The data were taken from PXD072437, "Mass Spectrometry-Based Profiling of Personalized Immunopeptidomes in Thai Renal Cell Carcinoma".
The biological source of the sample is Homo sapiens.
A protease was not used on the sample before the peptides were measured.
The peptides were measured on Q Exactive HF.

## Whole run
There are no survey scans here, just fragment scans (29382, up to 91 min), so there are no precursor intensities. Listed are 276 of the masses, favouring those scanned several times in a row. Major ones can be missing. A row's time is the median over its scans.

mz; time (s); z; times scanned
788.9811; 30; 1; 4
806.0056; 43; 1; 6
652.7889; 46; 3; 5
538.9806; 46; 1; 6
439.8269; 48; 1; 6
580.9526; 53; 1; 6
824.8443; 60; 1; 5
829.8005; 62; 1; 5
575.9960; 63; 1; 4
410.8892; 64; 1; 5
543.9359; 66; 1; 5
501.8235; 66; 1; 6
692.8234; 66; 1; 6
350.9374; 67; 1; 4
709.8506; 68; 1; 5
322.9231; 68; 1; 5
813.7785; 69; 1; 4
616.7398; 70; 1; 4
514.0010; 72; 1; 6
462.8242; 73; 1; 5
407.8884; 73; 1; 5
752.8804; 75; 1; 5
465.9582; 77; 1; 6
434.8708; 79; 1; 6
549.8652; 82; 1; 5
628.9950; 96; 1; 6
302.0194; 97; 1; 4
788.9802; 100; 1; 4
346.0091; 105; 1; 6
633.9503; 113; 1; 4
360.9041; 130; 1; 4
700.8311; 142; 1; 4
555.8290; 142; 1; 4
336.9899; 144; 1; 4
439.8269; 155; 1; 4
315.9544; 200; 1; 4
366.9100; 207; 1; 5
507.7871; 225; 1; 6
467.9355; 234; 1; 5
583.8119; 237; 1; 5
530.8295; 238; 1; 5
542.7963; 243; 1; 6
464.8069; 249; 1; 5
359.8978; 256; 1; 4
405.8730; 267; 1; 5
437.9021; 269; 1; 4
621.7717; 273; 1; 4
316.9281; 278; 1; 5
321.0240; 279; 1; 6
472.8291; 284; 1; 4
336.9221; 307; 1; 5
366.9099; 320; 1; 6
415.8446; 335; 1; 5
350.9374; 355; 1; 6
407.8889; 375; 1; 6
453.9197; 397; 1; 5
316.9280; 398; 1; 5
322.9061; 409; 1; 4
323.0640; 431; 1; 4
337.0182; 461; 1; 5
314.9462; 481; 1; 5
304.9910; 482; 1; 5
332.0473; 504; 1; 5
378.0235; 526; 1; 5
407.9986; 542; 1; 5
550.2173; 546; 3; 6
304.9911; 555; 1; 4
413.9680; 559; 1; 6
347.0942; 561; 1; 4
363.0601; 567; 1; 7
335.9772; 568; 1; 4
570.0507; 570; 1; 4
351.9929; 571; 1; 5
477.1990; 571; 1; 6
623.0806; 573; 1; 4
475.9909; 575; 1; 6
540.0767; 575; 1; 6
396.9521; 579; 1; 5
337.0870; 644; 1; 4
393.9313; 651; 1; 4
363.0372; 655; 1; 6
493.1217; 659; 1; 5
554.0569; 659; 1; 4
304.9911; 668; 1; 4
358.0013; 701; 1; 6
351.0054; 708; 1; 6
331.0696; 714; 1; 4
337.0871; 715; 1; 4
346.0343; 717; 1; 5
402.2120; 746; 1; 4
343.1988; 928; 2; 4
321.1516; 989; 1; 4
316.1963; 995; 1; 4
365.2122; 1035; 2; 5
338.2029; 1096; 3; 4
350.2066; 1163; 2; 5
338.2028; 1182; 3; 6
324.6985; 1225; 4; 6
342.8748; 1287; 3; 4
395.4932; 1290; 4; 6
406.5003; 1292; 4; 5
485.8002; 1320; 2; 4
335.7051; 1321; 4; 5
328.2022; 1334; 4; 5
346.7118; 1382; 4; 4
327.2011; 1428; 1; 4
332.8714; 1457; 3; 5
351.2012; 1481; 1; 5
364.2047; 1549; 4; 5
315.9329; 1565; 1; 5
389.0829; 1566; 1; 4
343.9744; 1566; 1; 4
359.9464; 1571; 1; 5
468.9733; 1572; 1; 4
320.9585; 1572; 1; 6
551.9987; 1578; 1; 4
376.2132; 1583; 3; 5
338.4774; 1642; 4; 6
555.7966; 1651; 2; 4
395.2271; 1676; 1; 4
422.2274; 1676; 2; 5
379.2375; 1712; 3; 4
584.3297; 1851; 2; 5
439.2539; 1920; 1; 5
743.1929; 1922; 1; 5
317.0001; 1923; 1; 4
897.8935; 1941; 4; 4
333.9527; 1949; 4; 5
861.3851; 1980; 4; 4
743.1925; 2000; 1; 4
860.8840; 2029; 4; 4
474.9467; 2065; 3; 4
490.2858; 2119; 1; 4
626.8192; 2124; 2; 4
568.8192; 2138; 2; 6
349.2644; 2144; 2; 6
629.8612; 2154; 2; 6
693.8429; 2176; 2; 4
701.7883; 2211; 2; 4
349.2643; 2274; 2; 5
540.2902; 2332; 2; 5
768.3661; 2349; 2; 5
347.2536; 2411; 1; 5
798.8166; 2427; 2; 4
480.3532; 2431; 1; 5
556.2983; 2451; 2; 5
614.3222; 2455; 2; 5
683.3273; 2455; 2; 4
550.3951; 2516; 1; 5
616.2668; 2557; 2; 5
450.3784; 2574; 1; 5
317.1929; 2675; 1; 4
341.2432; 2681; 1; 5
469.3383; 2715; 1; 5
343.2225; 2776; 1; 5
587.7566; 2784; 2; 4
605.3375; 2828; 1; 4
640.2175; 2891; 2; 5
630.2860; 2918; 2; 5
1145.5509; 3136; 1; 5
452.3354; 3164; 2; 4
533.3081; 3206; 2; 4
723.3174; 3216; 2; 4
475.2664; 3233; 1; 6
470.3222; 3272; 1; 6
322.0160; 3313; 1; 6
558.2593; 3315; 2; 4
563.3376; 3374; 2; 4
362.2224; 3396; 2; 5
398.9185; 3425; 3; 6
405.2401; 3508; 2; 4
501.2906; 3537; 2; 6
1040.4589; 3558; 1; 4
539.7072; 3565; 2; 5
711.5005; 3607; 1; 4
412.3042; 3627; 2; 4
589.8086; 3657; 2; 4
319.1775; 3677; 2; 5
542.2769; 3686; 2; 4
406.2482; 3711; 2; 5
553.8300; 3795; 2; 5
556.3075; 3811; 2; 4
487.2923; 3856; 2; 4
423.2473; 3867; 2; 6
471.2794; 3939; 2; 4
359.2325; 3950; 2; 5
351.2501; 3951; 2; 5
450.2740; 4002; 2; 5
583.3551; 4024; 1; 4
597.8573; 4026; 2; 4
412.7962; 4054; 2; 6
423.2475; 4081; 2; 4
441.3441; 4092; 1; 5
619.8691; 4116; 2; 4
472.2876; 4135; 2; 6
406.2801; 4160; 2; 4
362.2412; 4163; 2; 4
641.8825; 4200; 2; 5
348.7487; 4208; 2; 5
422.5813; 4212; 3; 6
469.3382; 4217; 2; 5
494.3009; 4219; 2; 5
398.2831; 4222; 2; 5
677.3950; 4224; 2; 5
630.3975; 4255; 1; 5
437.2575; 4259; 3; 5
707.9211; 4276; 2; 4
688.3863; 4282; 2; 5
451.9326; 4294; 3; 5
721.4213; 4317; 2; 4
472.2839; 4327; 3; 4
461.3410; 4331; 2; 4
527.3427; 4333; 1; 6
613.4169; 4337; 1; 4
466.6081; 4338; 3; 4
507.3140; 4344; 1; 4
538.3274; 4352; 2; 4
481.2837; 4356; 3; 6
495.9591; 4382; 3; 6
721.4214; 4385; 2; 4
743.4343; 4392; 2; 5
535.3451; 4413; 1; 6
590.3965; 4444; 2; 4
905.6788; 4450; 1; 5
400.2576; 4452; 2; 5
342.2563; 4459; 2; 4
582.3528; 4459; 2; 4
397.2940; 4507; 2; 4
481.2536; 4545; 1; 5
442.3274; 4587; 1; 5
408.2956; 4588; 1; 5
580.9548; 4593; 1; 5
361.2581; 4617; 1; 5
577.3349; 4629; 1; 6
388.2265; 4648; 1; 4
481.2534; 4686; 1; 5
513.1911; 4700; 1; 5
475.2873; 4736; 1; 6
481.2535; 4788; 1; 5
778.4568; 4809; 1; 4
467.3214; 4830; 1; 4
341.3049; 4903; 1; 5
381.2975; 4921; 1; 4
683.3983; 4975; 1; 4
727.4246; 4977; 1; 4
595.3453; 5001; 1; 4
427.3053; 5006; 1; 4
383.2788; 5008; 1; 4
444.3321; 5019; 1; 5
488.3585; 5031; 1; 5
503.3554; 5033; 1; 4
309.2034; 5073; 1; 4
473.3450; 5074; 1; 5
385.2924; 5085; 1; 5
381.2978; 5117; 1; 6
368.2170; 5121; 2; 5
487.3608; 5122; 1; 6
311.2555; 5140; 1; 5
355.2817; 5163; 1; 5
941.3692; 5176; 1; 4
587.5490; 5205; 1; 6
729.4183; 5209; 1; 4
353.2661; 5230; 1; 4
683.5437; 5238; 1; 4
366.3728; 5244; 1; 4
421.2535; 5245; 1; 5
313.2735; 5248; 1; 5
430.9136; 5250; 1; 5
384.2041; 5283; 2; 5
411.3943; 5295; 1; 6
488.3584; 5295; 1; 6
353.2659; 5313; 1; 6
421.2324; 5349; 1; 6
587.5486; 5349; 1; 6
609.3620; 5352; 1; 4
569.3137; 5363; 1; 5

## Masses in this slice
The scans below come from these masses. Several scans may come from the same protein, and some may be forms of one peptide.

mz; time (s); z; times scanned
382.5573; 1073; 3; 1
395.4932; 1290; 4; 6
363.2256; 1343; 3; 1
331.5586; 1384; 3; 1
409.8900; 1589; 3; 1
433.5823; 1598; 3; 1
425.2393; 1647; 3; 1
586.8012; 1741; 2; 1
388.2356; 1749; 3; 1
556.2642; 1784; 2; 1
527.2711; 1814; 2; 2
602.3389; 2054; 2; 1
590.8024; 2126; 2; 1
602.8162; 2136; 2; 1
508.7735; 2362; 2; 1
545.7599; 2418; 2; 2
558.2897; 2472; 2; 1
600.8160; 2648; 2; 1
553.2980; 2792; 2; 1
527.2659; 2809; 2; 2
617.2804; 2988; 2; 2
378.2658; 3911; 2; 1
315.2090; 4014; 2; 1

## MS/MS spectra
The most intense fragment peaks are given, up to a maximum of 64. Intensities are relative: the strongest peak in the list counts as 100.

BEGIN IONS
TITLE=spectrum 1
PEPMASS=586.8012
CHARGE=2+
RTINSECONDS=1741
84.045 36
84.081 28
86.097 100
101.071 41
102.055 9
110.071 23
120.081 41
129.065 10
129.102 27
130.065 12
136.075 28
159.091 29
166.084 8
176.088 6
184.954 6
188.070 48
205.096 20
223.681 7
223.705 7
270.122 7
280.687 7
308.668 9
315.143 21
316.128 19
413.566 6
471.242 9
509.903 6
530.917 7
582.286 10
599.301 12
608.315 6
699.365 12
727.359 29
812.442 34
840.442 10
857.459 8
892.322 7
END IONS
Proposed peptides:
#1 GAWRQQIQW (prob. 0.99)
From: Protein-lysine 6-oxidase (LOX, P28300)
Fragment matches: 86.097 -> L/I immonium, 101.071 -> a2, 84.045 -> Q-NH3 immonium, 812.442 -> a7, 159.091 -> W immonium, 727.359 -> b6, 315.143 -> b3, 205.096 -> y1, 316.128 -> y2-NH3, 599.301 -> b5, 699.365 -> a6, 129.065 -> b2, 840.442 -> b7, 471.242 -> b4

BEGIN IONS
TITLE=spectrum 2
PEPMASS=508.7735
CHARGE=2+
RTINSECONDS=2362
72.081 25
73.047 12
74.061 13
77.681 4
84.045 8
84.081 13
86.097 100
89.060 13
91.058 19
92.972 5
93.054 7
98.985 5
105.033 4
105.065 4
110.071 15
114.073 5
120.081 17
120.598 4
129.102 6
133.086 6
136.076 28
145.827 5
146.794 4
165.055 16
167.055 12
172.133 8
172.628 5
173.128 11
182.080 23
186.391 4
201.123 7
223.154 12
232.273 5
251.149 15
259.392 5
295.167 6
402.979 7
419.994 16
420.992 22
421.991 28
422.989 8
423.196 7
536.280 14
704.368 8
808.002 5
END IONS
Proposed peptides:
#1 HIGDIVSLY (prob. 0.99)
From: Inositol 1,4,5-trisphosphate-gated calcium channel ITPR3 (ITPR3, Q14573)
Fragment matches: 86.097 -> L/I immonium, 136.076 -> Y immonium, 72.081 -> V immonium, 182.080 -> y1, 251.149 -> b2, 110.071 -> H immonium, 536.280 -> b5, 223.154 -> a2, 173.128 -> int SL-CO, 704.368 -> b7-H2O, 423.196 -> b4, 201.123 -> int SL, 295.167 -> y2

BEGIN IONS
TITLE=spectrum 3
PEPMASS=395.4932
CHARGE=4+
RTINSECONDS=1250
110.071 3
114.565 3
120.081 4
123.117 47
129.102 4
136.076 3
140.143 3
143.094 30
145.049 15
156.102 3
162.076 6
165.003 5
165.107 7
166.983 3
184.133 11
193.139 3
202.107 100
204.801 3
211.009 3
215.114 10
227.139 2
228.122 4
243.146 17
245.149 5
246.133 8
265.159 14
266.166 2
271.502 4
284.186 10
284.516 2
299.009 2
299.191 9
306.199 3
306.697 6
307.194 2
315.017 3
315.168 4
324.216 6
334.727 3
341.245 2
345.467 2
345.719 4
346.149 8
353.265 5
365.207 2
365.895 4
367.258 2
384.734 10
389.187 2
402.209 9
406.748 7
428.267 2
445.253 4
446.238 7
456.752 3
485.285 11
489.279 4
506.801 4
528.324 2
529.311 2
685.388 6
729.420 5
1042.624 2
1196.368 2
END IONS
Proposed peptides: no reliable match

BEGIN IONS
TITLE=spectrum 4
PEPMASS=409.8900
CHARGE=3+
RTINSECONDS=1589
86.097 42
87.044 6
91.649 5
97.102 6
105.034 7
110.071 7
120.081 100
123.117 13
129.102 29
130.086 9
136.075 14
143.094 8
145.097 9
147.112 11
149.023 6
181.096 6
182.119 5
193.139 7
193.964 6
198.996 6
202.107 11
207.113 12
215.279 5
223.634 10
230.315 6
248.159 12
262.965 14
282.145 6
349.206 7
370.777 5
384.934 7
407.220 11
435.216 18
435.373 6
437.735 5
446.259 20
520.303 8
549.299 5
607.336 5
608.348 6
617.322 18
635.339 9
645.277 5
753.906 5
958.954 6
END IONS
Proposed peptides:
#1 RMFLSFPTTK (prob. 0.99)
From: Hemoglobin subunit alpha (HBA1, P69905) (or a close relative)
Fragment matches: 120.081 -> F immonium, 86.097 -> L/I immonium, 129.102 -> y1-H2O, 446.259 -> y4, 435.216 -> b3, 617.322 -> b5-H2O, 248.159 -> y2, 407.220 -> a3, 147.112 -> y1, 223.634 -> y4++, 635.339 -> b5, 130.086 -> y1-NH3, 349.206 -> y3, 607.336 -> a5

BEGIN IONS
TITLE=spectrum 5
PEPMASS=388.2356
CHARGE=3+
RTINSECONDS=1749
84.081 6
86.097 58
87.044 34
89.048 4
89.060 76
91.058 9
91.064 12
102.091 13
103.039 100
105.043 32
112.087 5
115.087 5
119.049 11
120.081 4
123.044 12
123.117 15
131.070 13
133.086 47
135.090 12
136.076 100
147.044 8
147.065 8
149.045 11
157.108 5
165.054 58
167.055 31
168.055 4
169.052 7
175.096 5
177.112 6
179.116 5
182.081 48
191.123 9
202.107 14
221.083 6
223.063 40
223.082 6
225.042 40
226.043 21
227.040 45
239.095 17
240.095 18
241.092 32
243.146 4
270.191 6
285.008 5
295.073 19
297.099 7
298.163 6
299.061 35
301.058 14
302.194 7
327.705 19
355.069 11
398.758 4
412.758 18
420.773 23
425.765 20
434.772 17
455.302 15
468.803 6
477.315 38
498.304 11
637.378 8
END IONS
Proposed peptides:
#1 RLIDRITLY (prob. 0.99)
From: Nesprin-1 (SYNE1, Q8NF91)
Fragment matches: 136.076 -> Y immonium, 86.097 -> L/I immonium, 182.081 -> y1, 425.765 -> b7-H2O++, 327.705 -> b5++, 434.772 -> b7++, 498.304 -> b4, 637.378 -> b5-NH3, 270.191 -> b2, 112.087 -> R-NH3 immonium

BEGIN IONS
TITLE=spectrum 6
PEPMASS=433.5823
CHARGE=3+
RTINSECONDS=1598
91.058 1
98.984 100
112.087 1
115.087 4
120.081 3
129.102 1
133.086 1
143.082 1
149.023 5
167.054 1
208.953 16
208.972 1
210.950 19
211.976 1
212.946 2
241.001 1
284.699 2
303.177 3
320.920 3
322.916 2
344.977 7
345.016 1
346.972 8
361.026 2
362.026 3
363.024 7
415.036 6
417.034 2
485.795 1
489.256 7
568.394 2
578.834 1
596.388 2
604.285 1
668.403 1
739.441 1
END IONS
Proposed peptides:
#1 AALRALVDQRW (prob. 0.90)
From: Nestin (NES, P48681)
Fragment matches: 489.256 -> y3, 115.087 -> a2, 568.394 -> a6, 596.388 -> b6, 578.834 -> y9++, 604.285 -> y4, 143.082 -> b2, 112.087 -> R-NH3 immonium

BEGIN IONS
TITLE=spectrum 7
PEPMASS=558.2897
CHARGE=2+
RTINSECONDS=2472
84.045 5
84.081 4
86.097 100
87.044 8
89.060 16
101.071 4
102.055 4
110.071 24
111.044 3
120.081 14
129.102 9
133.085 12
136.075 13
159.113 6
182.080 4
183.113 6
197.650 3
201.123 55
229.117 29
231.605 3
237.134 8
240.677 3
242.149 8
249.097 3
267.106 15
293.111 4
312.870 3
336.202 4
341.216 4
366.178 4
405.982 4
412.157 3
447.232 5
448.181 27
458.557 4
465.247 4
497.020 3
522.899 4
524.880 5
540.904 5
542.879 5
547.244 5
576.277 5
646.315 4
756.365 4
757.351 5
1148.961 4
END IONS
Proposed peptides:
#1 DLIQVVHEY (prob. 0.99)
From: Transport and Golgi organization protein 1 homolog (MIA3, Q5JRA6)
Fragment matches: 86.097 -> L/I immonium, 201.123 -> a2, 229.117 -> b2, 448.181 -> y3, 110.071 -> H immonium, 267.106 -> int HE, 136.075 -> Y immonium, 237.134 -> int VH, 242.149 -> int IQ, 757.351 -> y6-NH3, 84.045 -> E-H2O immonium, 547.244 -> y4, 646.315 -> y5, 102.055 -> E immonium, 341.216 -> int IQV, 101.071 -> Q immonium, 182.080 -> y1, 336.202 -> int VVH, 756.365 -> y6-H2O, 293.111 -> y2-H2O, 249.097 -> int HE-H2O

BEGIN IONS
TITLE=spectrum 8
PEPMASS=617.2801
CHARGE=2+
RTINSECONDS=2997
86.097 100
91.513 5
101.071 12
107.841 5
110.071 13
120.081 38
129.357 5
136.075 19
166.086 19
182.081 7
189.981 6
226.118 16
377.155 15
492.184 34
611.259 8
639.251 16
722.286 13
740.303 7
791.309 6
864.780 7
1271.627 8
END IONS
Proposed peptides:
#1 [Gln->pyro-Glu]-QQHDFTSQIF (prob. 0.99)
From: Transducin-like enhancer protein 1 (TLE1, Q04724) (or a close relative)
Fragment matches: 86.097 -> L/I immonium, 120.081 -> F immonium, 492.184 -> b4, 166.086 -> y1, 639.251 -> b5, 377.155 -> b3, 722.286 -> b6-H2O, 110.071 -> H immonium, 101.071 -> Q immonium, 611.259 -> a5, 740.303 -> b6

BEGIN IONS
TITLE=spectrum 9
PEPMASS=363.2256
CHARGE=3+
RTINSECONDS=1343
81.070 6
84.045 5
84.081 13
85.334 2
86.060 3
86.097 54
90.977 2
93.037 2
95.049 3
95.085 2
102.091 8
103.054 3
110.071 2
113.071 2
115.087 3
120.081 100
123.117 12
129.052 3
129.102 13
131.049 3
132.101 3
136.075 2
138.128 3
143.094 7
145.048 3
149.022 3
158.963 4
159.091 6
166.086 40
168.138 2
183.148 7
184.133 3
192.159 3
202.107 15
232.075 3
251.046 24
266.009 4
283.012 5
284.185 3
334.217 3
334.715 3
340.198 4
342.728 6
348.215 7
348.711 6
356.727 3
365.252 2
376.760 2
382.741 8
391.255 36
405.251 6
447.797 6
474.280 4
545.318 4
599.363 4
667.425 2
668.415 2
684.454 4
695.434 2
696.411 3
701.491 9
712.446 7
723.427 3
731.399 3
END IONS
Proposed peptides:
#1 RVKTNLPIF (prob. 0.90)
From: Sorting nexin-3 (SNX3, O60493)
Fragment matches: 120.081 -> b2-NH3++, 86.097 -> L/I immonium, 166.086 -> y1, 84.081 -> K-NH3 immonium, 348.215 -> b6-NH3++, 712.446 -> b6, 405.251 -> b7++, 684.454 -> a6, 599.363 -> b5, 356.727 -> b6++

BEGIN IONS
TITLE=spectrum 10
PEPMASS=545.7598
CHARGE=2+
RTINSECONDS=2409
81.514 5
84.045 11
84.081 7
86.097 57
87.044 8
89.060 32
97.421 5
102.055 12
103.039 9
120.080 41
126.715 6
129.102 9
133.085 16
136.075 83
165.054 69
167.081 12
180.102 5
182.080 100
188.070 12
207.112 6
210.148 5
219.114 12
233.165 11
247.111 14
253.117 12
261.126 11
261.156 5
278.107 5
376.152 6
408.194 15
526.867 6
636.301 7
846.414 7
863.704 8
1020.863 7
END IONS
Proposed peptides:
#1 FLM[Oxidation]VETTAY (prob. 0.99)
From: NFX1-type zinc finger-containing protein 1 (ZNFX1, Q9P2E3)
Fragment matches: 182.080 -> y1, 136.075 -> Y immonium, 86.097 -> L/I immonium, 120.080 -> F immonium, 408.194 -> b3, 247.111 -> int M[Oxidation]V, 102.055 -> E immonium, 219.114 -> int M[Oxidation]V-CO, 253.117 -> y2, 84.045 -> E-H2O immonium, 233.165 -> a2, 261.126 -> int LM[Oxidation], 636.301 -> b5, 376.152 -> int M[Oxidation]VE, 261.156 -> b2

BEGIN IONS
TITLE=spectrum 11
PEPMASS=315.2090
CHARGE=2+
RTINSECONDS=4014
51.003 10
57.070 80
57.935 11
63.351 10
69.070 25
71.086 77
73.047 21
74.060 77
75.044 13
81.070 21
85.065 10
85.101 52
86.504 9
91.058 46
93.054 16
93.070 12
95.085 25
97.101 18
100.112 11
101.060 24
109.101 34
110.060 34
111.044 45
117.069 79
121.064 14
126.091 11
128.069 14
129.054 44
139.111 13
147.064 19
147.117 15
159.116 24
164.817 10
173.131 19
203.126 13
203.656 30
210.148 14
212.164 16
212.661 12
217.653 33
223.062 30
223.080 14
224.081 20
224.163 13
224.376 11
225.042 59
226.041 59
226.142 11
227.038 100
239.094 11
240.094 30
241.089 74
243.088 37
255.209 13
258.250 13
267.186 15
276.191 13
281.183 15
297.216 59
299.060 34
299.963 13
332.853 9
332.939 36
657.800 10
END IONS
Proposed peptides: unidentified

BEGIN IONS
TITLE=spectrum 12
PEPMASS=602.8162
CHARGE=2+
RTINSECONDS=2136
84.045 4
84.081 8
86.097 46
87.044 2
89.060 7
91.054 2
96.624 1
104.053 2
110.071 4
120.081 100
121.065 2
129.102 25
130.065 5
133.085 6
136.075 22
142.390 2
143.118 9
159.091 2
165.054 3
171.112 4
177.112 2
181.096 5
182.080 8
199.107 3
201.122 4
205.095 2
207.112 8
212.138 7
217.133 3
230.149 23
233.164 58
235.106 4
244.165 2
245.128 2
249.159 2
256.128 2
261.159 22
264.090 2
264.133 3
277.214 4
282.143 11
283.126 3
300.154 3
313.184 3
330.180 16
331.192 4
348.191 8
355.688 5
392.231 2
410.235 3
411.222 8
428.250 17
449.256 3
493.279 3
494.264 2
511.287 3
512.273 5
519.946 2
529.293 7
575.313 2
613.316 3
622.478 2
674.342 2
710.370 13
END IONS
Proposed peptides:
#1 FLSFPTTKTY (prob. 0.99)
From: Hemoglobin subunit alpha (HBA1, P69905) (or a close relative)
Fragment matches: 120.081 -> F immonium, 233.164 -> a2, 86.097 -> L/I immonium, 230.149 -> int TK, 261.159 -> b2, 136.075 -> Y immonium, 428.250 -> int PTTK, 330.180 -> b3-H2O, 710.370 -> y6, 282.143 -> int PTT-H2O, 84.081 -> K-NH3 immonium, 411.222 -> y3, 207.112 -> int SF-CO, 182.080 -> y1, 348.191 -> b3, 529.293 -> int PTTKT, 212.138 -> int TK-H2O, 355.688 -> y6++, 181.096 -> int PT-H2O, 512.273 -> y4, 235.106 -> int SF, 201.122 -> int LS, 171.112 -> int PT-CO, 217.133 -> int FP-CO, 300.154 -> int PTT, 199.107 -> int PT, 283.126 -> y2, 613.316 -> y5, 245.128 -> int FP, 494.264 -> y4-H2O

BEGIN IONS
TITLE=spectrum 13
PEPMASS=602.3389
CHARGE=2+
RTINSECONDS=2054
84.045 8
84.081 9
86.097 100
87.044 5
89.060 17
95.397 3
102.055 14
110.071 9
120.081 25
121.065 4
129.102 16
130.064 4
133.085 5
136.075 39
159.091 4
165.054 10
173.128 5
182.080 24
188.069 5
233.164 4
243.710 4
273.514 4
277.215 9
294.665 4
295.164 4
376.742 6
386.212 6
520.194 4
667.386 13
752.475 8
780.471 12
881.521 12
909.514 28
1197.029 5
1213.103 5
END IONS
Proposed peptides:
#1 TQRPIALELY (prob. 0.99)
From: HBS1-like protein (HBS1L, Q9Y450)
Fragment matches: 86.097 -> L/I immonium, 136.075 -> Y immonium, 909.514 -> b8, 182.080 -> y1, 102.055 -> E immonium, 667.386 -> b6, 780.471 -> b7, 881.521 -> a8, 84.045 -> E-H2O immonium, 752.475 -> a7, 386.212 -> b3, 295.164 -> y2

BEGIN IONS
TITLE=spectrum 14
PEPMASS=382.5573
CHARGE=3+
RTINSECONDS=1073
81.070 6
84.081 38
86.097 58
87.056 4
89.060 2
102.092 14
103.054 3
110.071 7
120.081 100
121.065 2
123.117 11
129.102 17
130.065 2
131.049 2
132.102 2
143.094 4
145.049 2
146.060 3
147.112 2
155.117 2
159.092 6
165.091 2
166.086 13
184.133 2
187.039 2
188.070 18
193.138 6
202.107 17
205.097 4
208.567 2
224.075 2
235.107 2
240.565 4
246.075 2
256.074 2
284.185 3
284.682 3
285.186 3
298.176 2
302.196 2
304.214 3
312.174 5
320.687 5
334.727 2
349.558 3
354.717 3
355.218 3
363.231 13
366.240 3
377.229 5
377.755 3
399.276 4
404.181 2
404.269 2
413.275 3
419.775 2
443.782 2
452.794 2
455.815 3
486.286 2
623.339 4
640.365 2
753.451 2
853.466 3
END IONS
Proposed peptides:
#1 KAFRHILNF (prob. 0.90)
From: BTB/POZ domain-containing protein KCTD11 (KCTD11, Q693B1)
Fragment matches: 120.081 -> F immonium, 86.097 -> L/I immonium, 84.081 -> K-NH3 immonium, 166.086 -> y1, 110.071 -> H immonium, 377.229 -> b6++, 320.687 -> b5++, 312.174 -> b5-NH3++, 87.056 -> N immonium, 623.339 -> b5-NH3, 486.286 -> b4-NH3, 640.365 -> b5, 753.451 -> b6

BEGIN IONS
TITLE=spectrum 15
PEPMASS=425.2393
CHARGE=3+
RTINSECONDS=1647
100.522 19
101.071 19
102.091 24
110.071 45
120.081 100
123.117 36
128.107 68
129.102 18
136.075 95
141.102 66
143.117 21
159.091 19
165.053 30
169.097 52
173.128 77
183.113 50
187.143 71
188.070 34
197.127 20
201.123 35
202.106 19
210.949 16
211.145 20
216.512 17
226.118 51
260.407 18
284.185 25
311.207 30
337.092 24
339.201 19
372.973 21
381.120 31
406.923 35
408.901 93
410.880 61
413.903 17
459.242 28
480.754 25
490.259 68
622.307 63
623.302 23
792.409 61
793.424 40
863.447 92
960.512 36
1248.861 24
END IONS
Proposed peptides:
#1 VTLPAGIYHRF (prob. 0.99)
From: Acireductone dioxygenase (ADI1, Q9BV57)
Fragment matches: 120.081 -> F immonium, 136.075 -> Y immonium, 863.447 -> y7, 173.128 -> a2, 622.307 -> y4, 792.409 -> y6, 226.118 -> int PAG, 183.113 -> b2-H2O, 110.071 -> H immonium, 960.512 -> y8, 201.123 -> b2, 459.242 -> y3, 480.754 -> y8++, 339.201 -> int LPAG

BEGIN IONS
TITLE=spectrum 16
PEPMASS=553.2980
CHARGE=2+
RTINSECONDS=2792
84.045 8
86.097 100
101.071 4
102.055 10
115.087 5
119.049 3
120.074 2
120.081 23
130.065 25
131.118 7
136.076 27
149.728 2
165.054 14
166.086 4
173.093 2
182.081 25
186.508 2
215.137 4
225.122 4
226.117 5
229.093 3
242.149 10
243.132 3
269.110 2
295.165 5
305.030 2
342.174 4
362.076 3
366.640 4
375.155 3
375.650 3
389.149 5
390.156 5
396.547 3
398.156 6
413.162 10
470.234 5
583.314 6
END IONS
Proposed peptides:
#1 LQNNLVELY (prob. 0.99)
From: WD repeat-containing protein 3 (WDR3, Q9UNX4)
Fragment matches: 86.097 -> L/I immonium, 136.076 -> Y immonium, 182.081 -> y1, 102.055 -> E immonium, 242.149 -> b2, 84.045 -> E-H2O immonium, 583.314 -> b5, 295.165 -> y2, 470.234 -> b4, 101.071 -> Q immonium, 215.137 -> int EL-CO, 225.122 -> b2-NH3, 342.174 -> int NNL, 229.093 -> int NN, 243.132 -> int EL

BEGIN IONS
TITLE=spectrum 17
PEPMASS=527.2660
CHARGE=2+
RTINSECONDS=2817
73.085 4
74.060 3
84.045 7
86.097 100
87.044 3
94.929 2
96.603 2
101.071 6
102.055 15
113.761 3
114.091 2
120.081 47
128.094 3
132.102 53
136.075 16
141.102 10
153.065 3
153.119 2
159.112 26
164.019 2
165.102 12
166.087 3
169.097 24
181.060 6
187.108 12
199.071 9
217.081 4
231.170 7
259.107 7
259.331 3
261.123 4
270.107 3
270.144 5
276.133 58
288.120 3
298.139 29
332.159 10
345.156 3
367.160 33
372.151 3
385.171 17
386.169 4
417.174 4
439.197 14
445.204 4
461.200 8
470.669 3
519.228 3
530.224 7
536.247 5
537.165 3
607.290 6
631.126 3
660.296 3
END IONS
Proposed peptides:
#1 FQYPAESVL (prob. 0.99)
From: NAD(P)H dehydrogenase [quinone] 1 (NQO1, P15559)
Fragment matches: 86.097 -> L/I immonium, 276.133 -> b2, 132.102 -> y1, 120.081 -> F immonium, 298.139 -> int PAE, 159.112 -> int SV-CO, 169.097 -> int PA, 385.171 -> int PAES, 136.075 -> Y immonium, 102.055 -> E immonium, 439.197 -> b3, 187.108 -> int SV, 332.159 -> int YPA, 141.102 -> int PA-CO, 199.071 -> int ES-H2O, 461.200 -> int YPAE, 231.170 -> y2, 84.045 -> E-H2O immonium, 259.107 -> b2-NH3, 607.290 -> b5, 101.071 -> Q immonium, 536.247 -> b4, 217.081 -> int ES, 261.123 -> int YP, 270.107 -> int AES-H2O, 288.120 -> int AES, 519.228 -> b4-NH3, 114.091 -> y1-H2O

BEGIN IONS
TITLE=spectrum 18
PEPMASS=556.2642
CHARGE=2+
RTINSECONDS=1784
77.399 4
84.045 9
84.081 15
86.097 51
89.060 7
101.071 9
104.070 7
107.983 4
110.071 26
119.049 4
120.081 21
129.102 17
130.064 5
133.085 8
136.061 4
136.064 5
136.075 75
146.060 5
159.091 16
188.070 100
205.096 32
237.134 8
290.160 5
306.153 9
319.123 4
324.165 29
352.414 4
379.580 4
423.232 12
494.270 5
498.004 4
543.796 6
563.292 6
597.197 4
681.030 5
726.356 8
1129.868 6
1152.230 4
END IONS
Proposed peptides:
#1 SVHVASYYW (prob. 0.99)
From: 5'-3' exonuclease PLD4 (PLD4, Q96BZ4)
Fragment matches: 136.075 -> Y immonium, 205.096 -> y1, 324.165 -> b3, 110.071 -> H immonium, 159.091 -> W immonium, 423.232 -> b4, 306.153 -> b3-H2O, 726.356 -> b7-H2O, 563.292 -> b6-H2O, 494.270 -> b5

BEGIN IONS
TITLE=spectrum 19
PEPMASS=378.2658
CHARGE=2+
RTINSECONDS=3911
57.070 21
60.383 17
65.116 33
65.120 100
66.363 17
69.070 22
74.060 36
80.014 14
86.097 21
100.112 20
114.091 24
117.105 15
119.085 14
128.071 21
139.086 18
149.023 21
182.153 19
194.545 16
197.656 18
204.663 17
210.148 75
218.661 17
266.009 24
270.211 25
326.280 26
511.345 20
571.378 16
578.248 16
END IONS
Proposed peptides: no reliable match

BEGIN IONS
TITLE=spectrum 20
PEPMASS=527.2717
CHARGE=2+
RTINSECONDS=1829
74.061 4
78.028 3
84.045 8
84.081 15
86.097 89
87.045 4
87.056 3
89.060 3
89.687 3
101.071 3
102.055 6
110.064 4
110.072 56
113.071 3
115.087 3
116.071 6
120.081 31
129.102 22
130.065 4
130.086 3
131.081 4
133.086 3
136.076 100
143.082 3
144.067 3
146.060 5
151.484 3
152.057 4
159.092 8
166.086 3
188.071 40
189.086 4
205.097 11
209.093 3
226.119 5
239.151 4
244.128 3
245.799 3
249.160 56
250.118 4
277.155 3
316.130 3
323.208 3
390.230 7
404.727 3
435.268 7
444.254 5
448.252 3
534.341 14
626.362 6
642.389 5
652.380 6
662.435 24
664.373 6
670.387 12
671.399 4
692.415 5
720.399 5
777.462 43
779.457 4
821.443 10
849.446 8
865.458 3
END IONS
Proposed peptides:
#1 STVRLYEW (prob. 0.85)
#2 another sequence or form (prob. 0.15)
From: DNA damage-binding protein 1 (DDB1, Q16531)
Fragment matches: 136.076 -> Y immonium, 86.097 -> L/I immonium, 205.097 -> y1, 821.443 -> a7, 159.092 -> W immonium, 849.446 -> b7, 84.045 -> E-H2O immonium, 102.055 -> E immonium, 720.399 -> b6, 444.254 -> b4, 189.086 -> b2, 74.061 -> T immonium, 865.458 -> y6, 316.130 -> y2-H2O

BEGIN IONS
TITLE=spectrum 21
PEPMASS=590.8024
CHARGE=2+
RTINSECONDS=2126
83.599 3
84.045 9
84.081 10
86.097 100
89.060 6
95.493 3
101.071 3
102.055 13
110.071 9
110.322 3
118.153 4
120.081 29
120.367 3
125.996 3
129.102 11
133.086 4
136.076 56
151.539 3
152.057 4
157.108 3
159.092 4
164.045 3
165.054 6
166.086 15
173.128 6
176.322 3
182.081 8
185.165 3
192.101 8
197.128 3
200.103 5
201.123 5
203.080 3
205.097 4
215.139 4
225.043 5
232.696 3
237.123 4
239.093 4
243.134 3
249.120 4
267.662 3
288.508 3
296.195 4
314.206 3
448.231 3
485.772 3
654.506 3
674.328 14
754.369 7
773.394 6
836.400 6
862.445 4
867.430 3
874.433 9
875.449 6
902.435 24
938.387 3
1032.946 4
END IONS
Proposed peptides:
#1 RQYPEVEIF (prob. 0.98)
From: Histone-lysine N-methyltransferase, H3 lysine-36 specific (NSD1, Q96L73)
Fragment matches: 86.097 -> L/I immonium, 136.076 -> Y immonium, 120.081 -> F immonium, 902.435 -> b7, 166.086 -> y1, 674.328 -> b5, 102.055 -> E immonium, 84.045 -> E-H2O immonium, 773.394 -> b6, 215.139 -> int EI-CO, 448.231 -> b3, 243.134 -> int EI, 101.071 -> Q immonium

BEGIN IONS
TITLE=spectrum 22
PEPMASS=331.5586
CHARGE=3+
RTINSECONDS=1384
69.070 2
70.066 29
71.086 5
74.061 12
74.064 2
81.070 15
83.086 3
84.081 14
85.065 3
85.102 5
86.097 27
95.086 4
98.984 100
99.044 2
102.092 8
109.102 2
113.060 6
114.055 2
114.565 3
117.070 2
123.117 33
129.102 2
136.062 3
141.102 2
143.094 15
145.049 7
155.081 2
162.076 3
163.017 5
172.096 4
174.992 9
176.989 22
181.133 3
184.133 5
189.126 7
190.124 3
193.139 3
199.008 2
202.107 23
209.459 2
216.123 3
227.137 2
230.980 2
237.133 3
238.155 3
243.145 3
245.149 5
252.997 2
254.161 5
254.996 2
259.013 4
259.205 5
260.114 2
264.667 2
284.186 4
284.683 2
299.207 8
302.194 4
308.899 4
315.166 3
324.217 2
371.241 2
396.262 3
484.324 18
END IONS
Proposed peptides:
#1 KLGPLPRVL (prob. 0.85)
#2 another sequence or form (prob. 0.15)
From: Ras GTPase-activating protein nGAP (RASAL2, Q9UJF2)
Fragment matches: 70.066 -> P immonium, 86.097 -> L/I immonium, 484.324 -> y4, 84.081 -> K-NH3 immonium, 299.207 -> b3, 396.262 -> b4, 141.102 -> b3-H2O++

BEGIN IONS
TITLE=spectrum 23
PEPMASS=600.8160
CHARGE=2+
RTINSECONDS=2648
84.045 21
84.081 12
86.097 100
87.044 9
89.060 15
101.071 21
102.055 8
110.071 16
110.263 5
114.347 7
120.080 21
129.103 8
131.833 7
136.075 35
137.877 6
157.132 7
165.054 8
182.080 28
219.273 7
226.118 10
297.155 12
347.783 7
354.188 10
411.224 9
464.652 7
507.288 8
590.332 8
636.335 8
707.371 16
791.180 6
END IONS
Proposed peptides:
#1 PQAPLEAIQAY (prob. 0.99)
From: E3 ubiquitin-protein ligase RNF213 (RNF213, Q63HN8)
Fragment matches: 86.097 -> L/I immonium, 136.075 -> Y immonium, 182.080 -> y1, 101.071 -> Q immonium, 84.045 -> E-H2O immonium, 707.371 -> b7, 297.155 -> b3, 226.118 -> b2, 411.224 -> int APLE, 636.335 -> b6, 102.055 -> E immonium, 507.288 -> b5

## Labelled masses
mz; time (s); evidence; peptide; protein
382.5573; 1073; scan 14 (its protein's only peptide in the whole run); KAFRHILNF; KCTD11 (rests on one peptide)
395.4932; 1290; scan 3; unknown; -
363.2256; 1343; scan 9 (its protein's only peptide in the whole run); RVKTNLPIF; SNX3 (rests on one peptide)
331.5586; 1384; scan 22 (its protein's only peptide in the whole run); KLGPLPRVL; RASAL2 (rests on one peptide)
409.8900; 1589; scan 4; RMFLSFPTTK; HBA1 (or a close relative)
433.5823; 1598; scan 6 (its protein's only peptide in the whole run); AALRALVDQRW; NES (rests on one peptide)
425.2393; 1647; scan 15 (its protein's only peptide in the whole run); VTLPAGIYHRF; ADI1 (rests on one peptide)
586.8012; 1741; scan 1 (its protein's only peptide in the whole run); GAWRQQIQW; LOX (rests on one peptide)
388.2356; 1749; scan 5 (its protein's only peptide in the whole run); RLIDRITLY; SYNE1 (rests on one peptide)
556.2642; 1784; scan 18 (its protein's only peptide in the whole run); SVHVASYYW; PLD4 (rests on one peptide)
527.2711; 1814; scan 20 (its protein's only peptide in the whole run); STVRLYEW; DDB1 (rests on one peptide)
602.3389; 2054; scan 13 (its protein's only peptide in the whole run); TQRPIALELY; HBS1L (rests on one peptide)
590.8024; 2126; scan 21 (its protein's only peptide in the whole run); RQYPEVEIF; NSD1 (rests on one peptide)
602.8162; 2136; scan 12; FLSFPTTKTY; HBA1 (or a close relative)
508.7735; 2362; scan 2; HIGDIVSLY; ITPR3
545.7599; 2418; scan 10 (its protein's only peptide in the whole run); FLM[Oxidation]VETTAY; ZNFX1 (rests on one peptide)
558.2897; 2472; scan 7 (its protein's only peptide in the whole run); DLIQVVHEY; MIA3 (rests on one peptide)
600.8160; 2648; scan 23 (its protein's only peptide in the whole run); PQAPLEAIQAY; RNF213 (rests on one peptide)
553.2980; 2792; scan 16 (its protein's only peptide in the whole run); LQNNLVELY; WDR3 (rests on one peptide)
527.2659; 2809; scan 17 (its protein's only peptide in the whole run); FQYPAESVL; NQO1 (rests on one peptide)
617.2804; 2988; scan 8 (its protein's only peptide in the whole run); [Gln->pyro-Glu]-QQHDFTSQIF; TLE1 (or a close relative) (rests on one peptide)
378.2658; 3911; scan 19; unknown; -
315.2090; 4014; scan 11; unknown; -

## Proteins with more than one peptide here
- Scans 4 and 12: 2 peptides of Hemoglobin subunit alpha (HBA1, P69905). These scans cover residues 32-43 of its 142 residues.